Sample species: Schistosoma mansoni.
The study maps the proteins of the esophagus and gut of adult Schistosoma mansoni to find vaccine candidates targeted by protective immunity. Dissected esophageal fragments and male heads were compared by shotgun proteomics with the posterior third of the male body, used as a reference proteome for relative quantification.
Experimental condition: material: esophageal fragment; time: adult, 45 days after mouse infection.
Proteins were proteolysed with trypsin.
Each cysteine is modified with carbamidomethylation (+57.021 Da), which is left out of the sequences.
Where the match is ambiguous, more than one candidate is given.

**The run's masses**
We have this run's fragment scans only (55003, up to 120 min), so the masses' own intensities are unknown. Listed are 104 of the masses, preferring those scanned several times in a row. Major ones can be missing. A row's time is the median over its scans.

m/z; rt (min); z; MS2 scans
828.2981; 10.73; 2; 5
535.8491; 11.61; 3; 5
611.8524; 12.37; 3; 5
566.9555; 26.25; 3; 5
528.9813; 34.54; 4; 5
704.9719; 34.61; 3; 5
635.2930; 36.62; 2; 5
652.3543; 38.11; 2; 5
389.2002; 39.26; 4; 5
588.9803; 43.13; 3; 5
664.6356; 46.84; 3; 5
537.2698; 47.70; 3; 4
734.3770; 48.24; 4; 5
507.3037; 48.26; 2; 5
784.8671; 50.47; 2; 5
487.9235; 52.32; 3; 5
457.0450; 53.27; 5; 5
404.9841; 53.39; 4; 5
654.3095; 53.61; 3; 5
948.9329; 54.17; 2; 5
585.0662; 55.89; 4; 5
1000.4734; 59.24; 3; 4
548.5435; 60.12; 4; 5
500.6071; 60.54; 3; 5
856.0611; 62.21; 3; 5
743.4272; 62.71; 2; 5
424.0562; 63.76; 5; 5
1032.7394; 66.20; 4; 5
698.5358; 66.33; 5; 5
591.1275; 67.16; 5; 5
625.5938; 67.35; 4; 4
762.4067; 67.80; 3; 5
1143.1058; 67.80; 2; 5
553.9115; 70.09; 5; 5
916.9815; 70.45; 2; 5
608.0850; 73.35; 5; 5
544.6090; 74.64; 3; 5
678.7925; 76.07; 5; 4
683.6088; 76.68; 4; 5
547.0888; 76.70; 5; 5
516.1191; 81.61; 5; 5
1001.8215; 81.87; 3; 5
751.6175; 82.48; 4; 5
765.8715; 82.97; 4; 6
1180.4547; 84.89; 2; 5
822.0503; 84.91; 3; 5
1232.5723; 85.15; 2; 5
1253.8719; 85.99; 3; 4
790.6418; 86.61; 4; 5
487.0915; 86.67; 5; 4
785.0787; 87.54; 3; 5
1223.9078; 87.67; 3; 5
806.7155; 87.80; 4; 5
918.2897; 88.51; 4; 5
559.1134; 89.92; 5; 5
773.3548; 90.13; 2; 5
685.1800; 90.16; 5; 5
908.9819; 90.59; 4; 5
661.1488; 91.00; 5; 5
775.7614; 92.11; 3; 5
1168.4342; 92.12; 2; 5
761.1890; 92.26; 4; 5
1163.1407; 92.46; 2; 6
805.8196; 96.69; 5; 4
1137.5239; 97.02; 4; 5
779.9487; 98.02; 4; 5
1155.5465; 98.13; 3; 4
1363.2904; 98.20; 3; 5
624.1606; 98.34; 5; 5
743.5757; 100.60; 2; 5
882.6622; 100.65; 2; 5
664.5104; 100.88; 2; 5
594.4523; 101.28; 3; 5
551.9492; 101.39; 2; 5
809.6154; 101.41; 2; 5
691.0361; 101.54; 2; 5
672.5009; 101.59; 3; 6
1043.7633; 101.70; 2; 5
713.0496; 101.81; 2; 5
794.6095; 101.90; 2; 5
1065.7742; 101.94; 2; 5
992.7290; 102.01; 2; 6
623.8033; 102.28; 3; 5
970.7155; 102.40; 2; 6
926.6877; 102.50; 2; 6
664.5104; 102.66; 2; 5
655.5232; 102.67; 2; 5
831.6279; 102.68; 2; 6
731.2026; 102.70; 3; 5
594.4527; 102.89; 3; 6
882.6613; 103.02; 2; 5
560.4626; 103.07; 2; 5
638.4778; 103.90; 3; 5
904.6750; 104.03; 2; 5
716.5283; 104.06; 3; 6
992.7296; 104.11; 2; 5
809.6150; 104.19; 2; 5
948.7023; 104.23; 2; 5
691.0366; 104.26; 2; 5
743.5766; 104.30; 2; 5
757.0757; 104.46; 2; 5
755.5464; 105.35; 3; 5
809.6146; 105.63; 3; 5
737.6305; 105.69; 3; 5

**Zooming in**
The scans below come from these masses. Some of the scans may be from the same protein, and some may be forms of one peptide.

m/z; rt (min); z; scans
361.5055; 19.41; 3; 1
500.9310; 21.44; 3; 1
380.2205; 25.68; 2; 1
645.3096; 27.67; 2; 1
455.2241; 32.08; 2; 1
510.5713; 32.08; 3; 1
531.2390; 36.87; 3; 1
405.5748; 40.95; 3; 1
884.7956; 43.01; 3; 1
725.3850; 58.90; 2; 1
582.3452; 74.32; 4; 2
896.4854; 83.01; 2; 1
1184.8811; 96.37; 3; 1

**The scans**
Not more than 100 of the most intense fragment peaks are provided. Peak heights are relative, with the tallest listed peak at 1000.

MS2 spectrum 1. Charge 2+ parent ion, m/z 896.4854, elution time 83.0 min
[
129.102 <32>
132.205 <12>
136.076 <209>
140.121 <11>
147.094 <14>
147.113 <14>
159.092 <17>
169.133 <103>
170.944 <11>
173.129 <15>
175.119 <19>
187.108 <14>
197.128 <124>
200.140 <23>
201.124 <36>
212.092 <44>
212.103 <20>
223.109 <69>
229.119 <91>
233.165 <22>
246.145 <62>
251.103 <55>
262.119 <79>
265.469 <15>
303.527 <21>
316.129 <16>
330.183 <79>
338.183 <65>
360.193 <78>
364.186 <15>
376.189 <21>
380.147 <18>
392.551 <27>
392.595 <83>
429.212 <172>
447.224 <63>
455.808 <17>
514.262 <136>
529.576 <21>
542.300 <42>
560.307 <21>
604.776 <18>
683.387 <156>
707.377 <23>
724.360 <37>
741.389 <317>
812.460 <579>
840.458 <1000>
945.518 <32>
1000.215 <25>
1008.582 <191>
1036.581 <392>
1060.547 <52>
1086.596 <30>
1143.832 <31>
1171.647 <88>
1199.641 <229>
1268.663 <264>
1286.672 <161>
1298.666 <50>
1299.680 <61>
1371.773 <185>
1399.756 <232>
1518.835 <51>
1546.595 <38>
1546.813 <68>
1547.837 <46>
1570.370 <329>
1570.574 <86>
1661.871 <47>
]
Fragment assignments: 840.458 b7; 812.460 a7; 1036.581 b9; 741.389 b6; 1268.663 b11-18; 1399.756 b12; 1199.641 b10; 136.076 immonium Y; 1008.582 a9; 1286.672 b11; 514.262 b4; 197.128 int VP; 169.133 int VP-28; 229.119 y2-17; 1171.647 a10; 262.119 int FN; 360.193 int PVY; 223.109 int YS-28; 1546.813 b13; 447.224 int PVYS; 246.145 y2; 251.103 int YS; 1518.835 a13; 724.360 b6-17; 201.124 int SL; 707.377 int PVYSLF; 560.307 int PVYSL; 376.189 y3-17; 173.129 int SL-28; 364.186 int YSL
What it could be: {"RLEDLNVPVYSLFNI": "99%"}

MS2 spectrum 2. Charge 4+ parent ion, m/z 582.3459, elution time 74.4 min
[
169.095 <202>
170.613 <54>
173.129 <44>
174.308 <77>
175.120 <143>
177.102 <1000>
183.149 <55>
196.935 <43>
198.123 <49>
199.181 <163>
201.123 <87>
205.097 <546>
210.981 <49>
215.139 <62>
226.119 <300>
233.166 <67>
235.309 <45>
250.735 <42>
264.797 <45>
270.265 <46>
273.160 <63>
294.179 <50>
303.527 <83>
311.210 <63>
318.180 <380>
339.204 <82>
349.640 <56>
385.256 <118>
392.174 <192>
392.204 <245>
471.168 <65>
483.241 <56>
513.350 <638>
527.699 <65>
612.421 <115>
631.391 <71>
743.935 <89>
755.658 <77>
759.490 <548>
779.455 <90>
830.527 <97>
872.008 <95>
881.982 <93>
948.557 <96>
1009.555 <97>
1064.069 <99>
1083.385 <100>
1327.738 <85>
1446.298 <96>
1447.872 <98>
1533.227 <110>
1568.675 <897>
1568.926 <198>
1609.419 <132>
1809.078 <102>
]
Fragment assignments: 177.102 a2; 513.350 y4; 759.490 y6; 205.097 b2; 318.180 b3; 226.119 int GPA; 612.421 y5; 830.527 y7; 948.557 y17^2+; 779.455 y13^2+; 743.935 y12^2+; 339.204 int LGPA
What it could be: {"GFLLGPALALRLNCAFVPIRK": "90%"}

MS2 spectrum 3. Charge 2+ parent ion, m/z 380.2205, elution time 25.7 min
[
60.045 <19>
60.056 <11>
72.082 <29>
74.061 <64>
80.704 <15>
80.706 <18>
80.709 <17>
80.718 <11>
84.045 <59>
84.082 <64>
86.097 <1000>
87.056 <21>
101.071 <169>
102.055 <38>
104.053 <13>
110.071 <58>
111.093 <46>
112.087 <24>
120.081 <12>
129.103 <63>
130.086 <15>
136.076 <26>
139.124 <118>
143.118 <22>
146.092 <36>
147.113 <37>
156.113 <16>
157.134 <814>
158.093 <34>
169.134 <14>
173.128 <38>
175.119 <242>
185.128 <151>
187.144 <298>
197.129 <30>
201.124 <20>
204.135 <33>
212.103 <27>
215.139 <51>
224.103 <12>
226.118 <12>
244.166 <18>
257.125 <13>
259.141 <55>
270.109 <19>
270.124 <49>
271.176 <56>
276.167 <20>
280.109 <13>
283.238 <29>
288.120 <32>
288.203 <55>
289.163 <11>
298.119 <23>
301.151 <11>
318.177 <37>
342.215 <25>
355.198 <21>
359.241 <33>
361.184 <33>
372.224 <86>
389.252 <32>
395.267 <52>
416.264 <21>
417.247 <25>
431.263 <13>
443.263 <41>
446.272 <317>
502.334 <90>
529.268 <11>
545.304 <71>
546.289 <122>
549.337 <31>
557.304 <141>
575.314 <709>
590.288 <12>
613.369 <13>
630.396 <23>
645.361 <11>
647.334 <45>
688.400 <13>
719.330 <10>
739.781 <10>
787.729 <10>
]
Fragment assignments: 86.097 immonium L/I; 157.134 a2; 575.314 y5; 446.272 y4; 175.119 y1; 185.128 b2; 557.304 y5-18; 84.045 immonium E-18; 271.176 y2-17; 288.203 y2; 102.055 immonium E; 158.093 y1-17; 359.241 y3; 288.120 int ESA; 342.215 y3-17; 112.087 immonium R-17; 270.109 int ESA-18; 60.045 immonium S; 688.400 y6
What it could be: {"AIESAIR": "99%"}

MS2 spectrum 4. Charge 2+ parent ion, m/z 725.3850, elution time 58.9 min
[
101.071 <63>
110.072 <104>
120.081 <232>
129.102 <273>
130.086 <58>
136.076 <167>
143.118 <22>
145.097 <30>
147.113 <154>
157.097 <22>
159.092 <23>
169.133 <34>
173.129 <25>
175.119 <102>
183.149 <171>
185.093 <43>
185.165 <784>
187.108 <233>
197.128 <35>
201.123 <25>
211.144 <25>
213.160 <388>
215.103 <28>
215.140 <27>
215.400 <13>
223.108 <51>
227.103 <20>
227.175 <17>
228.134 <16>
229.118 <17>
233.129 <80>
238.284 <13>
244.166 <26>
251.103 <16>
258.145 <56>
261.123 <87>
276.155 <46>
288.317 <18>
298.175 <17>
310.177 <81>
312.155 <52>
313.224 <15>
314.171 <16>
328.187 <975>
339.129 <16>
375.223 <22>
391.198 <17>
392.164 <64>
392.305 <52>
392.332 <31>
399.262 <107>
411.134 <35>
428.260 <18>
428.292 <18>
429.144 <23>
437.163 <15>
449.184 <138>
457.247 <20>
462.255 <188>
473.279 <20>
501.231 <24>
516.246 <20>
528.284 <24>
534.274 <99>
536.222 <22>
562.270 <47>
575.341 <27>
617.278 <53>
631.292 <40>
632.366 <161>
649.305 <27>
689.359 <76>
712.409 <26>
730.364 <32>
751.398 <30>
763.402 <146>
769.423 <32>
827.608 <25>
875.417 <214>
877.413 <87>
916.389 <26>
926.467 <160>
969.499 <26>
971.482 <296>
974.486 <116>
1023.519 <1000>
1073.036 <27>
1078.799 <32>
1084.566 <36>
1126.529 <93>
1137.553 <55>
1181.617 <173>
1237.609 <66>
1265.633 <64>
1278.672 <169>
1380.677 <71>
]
Fragment assignments: 1023.519 y9; 328.187 b3; 185.165 a2; 213.160 b2; 129.102 y1-18; 187.108 int SV; 462.255 y4; 136.076 immonium Y; 632.366 y6; 926.467 y8; 147.113 y1; 763.402 y7; 449.184 int PYMG; 261.123 int PY; 310.177 b3-18; 233.129 int PY-28; 1237.609 y11; 392.164 int PYM; 130.086 y1-17; 258.145 y2-18; 312.155 int DVP; 562.270 int PYMGI; 276.155 y2; 197.128 int VP; 169.133 int VP-28; 215.103 int VD; 575.341 y5; 649.305 int PYMGIS; 173.129 int IS-28; 201.123 int IS; 375.223 y3; 229.118 int VE; 314.171 int VDV
What it could be: {"LVDVPYMGISVEK": "99%"}

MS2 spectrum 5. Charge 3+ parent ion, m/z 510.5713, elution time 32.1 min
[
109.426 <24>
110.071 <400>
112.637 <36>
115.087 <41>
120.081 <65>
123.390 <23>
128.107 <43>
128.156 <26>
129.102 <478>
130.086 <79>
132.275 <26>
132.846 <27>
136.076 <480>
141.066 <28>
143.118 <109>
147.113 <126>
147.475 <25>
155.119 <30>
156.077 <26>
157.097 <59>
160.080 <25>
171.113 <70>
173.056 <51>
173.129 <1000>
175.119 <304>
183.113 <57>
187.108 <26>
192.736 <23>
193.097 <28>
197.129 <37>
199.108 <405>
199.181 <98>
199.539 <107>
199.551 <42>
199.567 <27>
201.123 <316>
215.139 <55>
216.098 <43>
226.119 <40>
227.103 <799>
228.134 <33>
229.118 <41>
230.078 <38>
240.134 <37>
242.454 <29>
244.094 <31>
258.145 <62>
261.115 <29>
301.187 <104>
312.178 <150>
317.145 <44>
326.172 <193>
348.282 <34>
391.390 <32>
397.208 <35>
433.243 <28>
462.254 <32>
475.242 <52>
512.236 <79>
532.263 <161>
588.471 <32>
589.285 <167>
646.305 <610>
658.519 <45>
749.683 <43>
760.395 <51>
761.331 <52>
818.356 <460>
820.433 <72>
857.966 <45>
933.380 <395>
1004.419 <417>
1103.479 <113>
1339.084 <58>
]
Fragment assignments: 173.129 a2; 227.103 int PE; 646.305 y6; 136.076 immonium Y; 818.356 y8; 1004.419 y10; 199.108 int PE-28; 110.071 immonium H; 933.380 y9; 201.123 b2; 175.119 y1; 326.172 int PEV; 589.285 y5; 532.263 y4; 312.178 y2; 1103.479 y11; 143.118 int VA-28; 512.236 int PEVAD; 171.113 int VA; 183.113 b2-18; 761.331 y7; 475.242 y3; 173.056 int DG; 229.118 int EV; 230.078 int GDG; 397.208 int PEVA; 244.094 int ADG
What it could be: {"SLPEVADGDGGGYHR": "99%"}

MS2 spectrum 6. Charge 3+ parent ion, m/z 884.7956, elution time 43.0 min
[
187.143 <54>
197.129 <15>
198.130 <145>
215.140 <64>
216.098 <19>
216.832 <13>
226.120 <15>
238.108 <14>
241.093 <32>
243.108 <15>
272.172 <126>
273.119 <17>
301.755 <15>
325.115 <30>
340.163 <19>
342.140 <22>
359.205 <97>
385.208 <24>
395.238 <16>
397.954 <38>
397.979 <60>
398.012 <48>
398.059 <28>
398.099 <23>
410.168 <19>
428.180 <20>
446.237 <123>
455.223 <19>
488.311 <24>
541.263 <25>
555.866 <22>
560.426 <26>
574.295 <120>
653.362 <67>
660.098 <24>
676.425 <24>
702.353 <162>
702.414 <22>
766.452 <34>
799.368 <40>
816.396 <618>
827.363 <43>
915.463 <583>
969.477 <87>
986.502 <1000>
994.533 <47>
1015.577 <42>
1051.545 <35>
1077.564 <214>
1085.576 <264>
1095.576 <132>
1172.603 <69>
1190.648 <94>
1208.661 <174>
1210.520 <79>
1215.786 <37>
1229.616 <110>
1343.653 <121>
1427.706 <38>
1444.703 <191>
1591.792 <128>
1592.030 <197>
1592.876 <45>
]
Fragment assignments: 986.502 y9; 816.396 y7; 915.463 y8; 1085.576 y10; 1077.564 b10-18; 1444.703 y14; 1208.661 b11; 702.353 y6; 1095.576 b10; 272.172 y2; 446.237 y4; 1343.653 y13; 574.295 y5; 1229.616 y12; 359.205 y3; 1190.648 b11-18; 969.477 y9-17; 1172.603 y11; 653.362 b6; 215.140 b2; 187.143 a2; 994.533 b9; 799.368 y7-17; 1427.706 y14-17; 766.452 b7; 385.208 b4-18; 216.098 int NT; 273.119 int TNG; 197.129 b2-18; 243.108 int NQ
What it could be: {"LTSTIHLNNTITNGSVAVNQQSSPR": "99%"}

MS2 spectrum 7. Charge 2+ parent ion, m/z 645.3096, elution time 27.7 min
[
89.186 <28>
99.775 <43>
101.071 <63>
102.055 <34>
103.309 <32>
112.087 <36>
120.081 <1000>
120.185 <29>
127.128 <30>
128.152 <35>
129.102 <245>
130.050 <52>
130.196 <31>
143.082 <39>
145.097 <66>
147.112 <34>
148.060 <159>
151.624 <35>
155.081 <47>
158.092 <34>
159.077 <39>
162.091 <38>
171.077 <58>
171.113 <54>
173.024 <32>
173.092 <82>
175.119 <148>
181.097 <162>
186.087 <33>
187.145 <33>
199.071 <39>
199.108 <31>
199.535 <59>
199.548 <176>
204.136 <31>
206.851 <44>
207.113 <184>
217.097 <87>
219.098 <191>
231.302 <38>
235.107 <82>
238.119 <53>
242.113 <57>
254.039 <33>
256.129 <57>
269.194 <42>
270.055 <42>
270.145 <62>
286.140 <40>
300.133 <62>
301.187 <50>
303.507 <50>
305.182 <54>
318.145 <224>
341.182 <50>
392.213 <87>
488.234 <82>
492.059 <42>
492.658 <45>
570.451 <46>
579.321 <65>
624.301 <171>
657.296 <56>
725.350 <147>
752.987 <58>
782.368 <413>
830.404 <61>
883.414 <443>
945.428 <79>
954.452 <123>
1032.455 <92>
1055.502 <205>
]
Fragment assignments: 120.081 immonium F; 883.414 y9; 782.368 y8; 129.102 y1-18; 318.145 b3-18; 1055.502 y11; 207.113 a2; 624.301 y6; 725.350 y7; 954.452 y10; 392.213 y4; 217.097 b2-18; 173.092 int TA; 235.107 b2; 145.097 int TA-28; 305.182 y3; 155.081 int TA-18; 159.077 int TG; 147.112 y1
What it could be: {"FSTATGTTMSSAK": "90%"}

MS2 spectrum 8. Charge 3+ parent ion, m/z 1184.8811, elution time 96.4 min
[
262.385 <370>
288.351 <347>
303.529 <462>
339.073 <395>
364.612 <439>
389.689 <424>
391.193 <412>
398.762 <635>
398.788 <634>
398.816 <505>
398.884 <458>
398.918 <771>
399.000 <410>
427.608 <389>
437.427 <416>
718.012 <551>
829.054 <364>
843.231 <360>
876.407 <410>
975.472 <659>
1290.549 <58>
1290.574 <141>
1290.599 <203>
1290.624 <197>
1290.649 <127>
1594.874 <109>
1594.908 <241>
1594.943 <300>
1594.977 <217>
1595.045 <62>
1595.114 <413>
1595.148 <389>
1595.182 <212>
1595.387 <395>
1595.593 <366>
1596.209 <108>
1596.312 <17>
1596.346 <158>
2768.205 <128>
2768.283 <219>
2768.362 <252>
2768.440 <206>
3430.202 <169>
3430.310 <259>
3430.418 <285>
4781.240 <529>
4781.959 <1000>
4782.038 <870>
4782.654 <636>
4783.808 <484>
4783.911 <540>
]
Fragment assignments: none made
What it could be: unidentified

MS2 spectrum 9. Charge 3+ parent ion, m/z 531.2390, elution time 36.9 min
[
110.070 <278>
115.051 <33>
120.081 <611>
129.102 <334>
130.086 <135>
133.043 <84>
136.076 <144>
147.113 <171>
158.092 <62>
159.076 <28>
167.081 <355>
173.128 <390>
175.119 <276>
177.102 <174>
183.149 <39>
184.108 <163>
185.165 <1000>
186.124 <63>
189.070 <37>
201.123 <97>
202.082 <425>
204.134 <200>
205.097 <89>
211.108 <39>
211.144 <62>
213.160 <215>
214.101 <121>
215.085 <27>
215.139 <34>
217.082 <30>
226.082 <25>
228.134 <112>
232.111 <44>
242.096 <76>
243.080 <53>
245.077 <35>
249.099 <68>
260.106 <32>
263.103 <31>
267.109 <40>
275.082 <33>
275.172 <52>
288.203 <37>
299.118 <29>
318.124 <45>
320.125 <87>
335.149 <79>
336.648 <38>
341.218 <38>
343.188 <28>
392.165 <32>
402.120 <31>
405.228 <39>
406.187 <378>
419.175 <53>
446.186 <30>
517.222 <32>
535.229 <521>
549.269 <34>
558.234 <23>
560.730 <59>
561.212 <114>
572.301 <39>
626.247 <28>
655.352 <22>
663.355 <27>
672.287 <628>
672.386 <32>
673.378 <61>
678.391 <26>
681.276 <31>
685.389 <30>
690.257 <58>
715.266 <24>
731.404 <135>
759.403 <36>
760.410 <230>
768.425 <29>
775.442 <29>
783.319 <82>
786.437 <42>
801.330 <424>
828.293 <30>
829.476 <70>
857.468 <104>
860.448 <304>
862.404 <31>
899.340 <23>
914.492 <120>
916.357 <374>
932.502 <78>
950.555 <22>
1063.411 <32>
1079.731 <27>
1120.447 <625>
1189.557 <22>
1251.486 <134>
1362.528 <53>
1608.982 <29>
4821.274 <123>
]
Fragment assignments: 185.165 a2; 672.287 y5; 1120.447 y9; 120.081 immonium F; 535.229 y4; 801.330 y6; 406.187 y3; 916.357 y7; 110.070 immonium H; 175.119 y1; 213.160 b2; 177.102 int GF-28; 1251.486 y10; 228.134 int VQ; 205.097 int GF; 320.125 int GFD; 133.043 immonium C(cam); 783.319 y6-18; 335.149 y2; 249.099 int EH-18; 158.092 y1-17; 560.730 y9^2+; 1362.528 y11-17; 318.124 y2-17; 232.111 int QM-28; 267.109 int EH; 341.218 b3; 336.648 y5^2+; 189.070 int MG; 245.077 int DE; 517.222 y4-18; 392.165 y6-18^2+; 260.106 int QM; 263.103 int FD; 681.276 y11-18^2+; 217.082 int DE-28; 626.247 y10^2+
What it could be: {"LVQMGFDEHEACR": "99%"}

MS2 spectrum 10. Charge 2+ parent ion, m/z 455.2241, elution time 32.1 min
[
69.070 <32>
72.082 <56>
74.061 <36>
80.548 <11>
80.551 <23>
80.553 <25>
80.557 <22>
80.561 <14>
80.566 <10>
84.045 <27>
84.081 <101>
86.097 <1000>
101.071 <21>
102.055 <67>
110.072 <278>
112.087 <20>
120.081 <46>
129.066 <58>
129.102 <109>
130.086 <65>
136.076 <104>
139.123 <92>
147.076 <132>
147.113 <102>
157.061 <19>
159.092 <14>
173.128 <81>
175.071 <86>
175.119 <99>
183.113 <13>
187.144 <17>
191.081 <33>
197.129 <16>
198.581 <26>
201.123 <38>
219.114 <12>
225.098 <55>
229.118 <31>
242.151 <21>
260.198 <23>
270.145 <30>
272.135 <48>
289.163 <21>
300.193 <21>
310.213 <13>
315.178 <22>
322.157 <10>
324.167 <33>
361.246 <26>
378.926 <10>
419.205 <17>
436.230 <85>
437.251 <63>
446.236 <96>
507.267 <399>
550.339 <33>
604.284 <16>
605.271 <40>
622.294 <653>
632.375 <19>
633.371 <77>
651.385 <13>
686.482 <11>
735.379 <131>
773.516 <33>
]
Fragment assignments: 86.097 immonium L/I; 622.294 y5; 507.267 y4; 147.076 a2; 735.379 y6; 175.119 y1; 175.071 b2; 436.230 y3; 173.128 int SI-28; 272.135 y2-17; 120.081 immonium F; 605.271 y5-17; 201.123 int SI; 229.118 int ID; 270.145 b3-18; 289.163 y2; 112.087 immonium R-17; 157.061 b2-18; 419.205 y3-17; 604.284 y5-18; 183.113 int SI-18; 219.114 int AF
What it could be: {"SSIDAFNR": "99%"}
Likely also present: HSVIITIK, charge 2, m/z 455.79; its peaks: 147.113 y1; 225.098 b2; 260.198 y2; 324.167 b3; 361.246 y3; 437.251 b4; 550.339 b5; 651.385 b6; 686.482 y6; 773.516 y7

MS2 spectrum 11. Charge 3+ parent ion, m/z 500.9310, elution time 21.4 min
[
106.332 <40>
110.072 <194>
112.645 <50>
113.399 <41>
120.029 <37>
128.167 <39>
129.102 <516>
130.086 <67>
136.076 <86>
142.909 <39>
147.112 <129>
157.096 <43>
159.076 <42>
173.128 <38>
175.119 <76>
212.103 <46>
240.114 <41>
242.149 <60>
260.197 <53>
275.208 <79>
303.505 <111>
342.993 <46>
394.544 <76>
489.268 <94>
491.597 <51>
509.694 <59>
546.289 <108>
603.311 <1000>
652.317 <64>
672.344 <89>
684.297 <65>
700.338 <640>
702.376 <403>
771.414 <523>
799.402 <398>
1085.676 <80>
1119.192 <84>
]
Fragment assignments: 603.311 y7; 700.338 b8; 771.414 a9; 129.102 y1-18; 702.376 y8; 799.402 b9; 147.112 y1; 546.289 y6; 489.268 y5; 672.344 a8; 130.086 y1-17; 212.103 int GGP; 157.096 int GV; 159.076 int AS
What it could be: {"SRGPASSGVVGGPGSTK": "90%"}

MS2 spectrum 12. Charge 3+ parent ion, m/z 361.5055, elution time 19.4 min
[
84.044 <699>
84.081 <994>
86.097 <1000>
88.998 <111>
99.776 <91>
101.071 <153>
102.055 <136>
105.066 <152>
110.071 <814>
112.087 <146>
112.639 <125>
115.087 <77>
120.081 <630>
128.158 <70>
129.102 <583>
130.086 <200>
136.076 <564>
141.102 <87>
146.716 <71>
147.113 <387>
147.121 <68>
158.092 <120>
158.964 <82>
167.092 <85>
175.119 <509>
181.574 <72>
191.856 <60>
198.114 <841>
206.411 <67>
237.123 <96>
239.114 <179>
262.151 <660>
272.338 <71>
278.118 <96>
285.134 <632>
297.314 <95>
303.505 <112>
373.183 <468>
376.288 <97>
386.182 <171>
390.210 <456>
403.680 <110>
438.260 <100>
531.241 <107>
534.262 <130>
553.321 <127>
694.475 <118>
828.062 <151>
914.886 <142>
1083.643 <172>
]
Fragment assignments: 110.071 immonium H; 84.044 immonium Q-17; 262.151 y2; 285.134 b2; 120.081 immonium F; 136.076 immonium Y; 175.119 y1; 373.183 y3-17; 390.210 y3; 386.182 b3; 101.071 immonium Q; 112.087 immonium R-17; 534.262 y5; 158.092 y1-17
What it could be: {"FHTYGSQSR": "99%"}

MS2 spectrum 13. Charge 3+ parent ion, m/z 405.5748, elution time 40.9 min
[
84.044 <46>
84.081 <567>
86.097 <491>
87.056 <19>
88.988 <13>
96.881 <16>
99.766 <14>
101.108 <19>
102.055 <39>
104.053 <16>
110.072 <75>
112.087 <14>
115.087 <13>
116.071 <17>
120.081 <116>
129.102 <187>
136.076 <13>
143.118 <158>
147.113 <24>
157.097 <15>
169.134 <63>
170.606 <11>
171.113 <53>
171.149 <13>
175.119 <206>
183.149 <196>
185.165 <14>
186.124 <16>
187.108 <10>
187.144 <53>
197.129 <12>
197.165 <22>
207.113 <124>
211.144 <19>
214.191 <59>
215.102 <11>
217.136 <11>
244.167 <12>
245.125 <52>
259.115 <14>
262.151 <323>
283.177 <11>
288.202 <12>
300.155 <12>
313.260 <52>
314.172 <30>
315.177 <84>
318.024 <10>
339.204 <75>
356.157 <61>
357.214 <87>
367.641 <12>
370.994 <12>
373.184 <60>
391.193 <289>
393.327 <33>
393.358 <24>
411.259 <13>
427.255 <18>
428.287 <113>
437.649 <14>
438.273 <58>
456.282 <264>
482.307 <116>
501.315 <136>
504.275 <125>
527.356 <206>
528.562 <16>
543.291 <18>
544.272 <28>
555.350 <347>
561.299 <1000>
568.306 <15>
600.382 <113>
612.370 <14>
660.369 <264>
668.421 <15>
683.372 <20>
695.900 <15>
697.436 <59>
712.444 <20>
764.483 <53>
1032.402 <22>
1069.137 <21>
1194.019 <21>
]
Fragment assignments: 561.299 y5; 84.081 immonium K-17; 86.097 immonium L/I; 555.350 b5; 262.151 y2; 391.193 y3; 456.282 b4; 660.369 y6; 527.356 a5; 175.119 y1; 129.102 int VG-28; 143.118 int GL-28; 504.275 y4; 428.287 a4; 357.214 b3; 339.204 b3-18; 373.184 y3-18; 214.191 a2; 438.273 b4-18; 171.113 int GL; 245.125 y2-17; 84.044 immonium E-18; 102.055 immonium E; 314.172 int DVV; 544.272 y5-17; 101.108 a1; 543.291 y5-18; 427.255 int IDVV; 157.097 int VG; 112.087 immonium R-17; 300.155 int GLE; 215.102 int DV; 187.108 int DV-28
What it could be: {"KIDVVVGLESR": "99%"}

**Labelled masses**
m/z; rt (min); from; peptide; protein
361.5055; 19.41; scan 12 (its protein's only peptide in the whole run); FHTYGSQSR; Nuclear pore complex protein (A0A5K4F7R6) (rests on one peptide)
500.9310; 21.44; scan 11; SRGPASSGVVGGPGSTK; Putative dishevelled (A0A5K4EAQ4)
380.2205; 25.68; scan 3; AIESAIR; Adenine phosphoribosyltransferase (G4VQJ4)
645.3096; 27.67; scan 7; FSTATGTTMSSAK; Putative dishevelled (A0A5K4EAQ4)
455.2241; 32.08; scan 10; SSIDAFNR; E2 ubiquitin-conjugating enzyme (A0A3Q0KIF4)
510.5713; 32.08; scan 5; SLPEVADGDGGGYHR; Putative dishevelled (A0A5K4EAQ4)
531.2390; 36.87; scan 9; LVQMGFDEHEACR; E2 ubiquitin-conjugating enzyme (A0A3Q0KIF4)
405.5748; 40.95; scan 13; KIDVVVGLESR; Adenine phosphoribosyltransferase (G4VQJ4)
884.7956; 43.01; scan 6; LTSTIHLNNTITNGSVAVNQQSSPR; TIP120 domain-containing protein (A0A5K4FDT4)
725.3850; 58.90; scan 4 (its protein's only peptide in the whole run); LVDVPYMGISVEK; long-chain-fatty-acid--CoA ligase (A0A3Q0KRY0) (rests on one peptide)
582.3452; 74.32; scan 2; GFLLGPALALRLNCAFVPIRK; Adenine phosphoribosyltransferase (G4VQJ4)
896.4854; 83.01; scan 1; RLEDLNVPVYSLFNI; Adenine phosphoribosyltransferase (G4VQJ4)
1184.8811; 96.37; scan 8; unknown; -

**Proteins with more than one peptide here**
- Scans 1, 2, 3 and 13: 4 peptides of Adenine phosphoribosyltransferase (G4VQJ4). These scans cover residues 10-16, 62-93 and 172-186 of its 186 residues.
- Scans 5, 7 and 11: 3 peptides of Putative dishevelled (A0A5K4EAQ4). These scans cover residues 208-220 and 453-484 of its 1101 residues.
- Scans 9 and 10: 2 peptides of E2 ubiquitin-conjugating enzyme (A0A3Q0KIF4). These scans cover residues 168-175 and 201-213 of its 231 residues.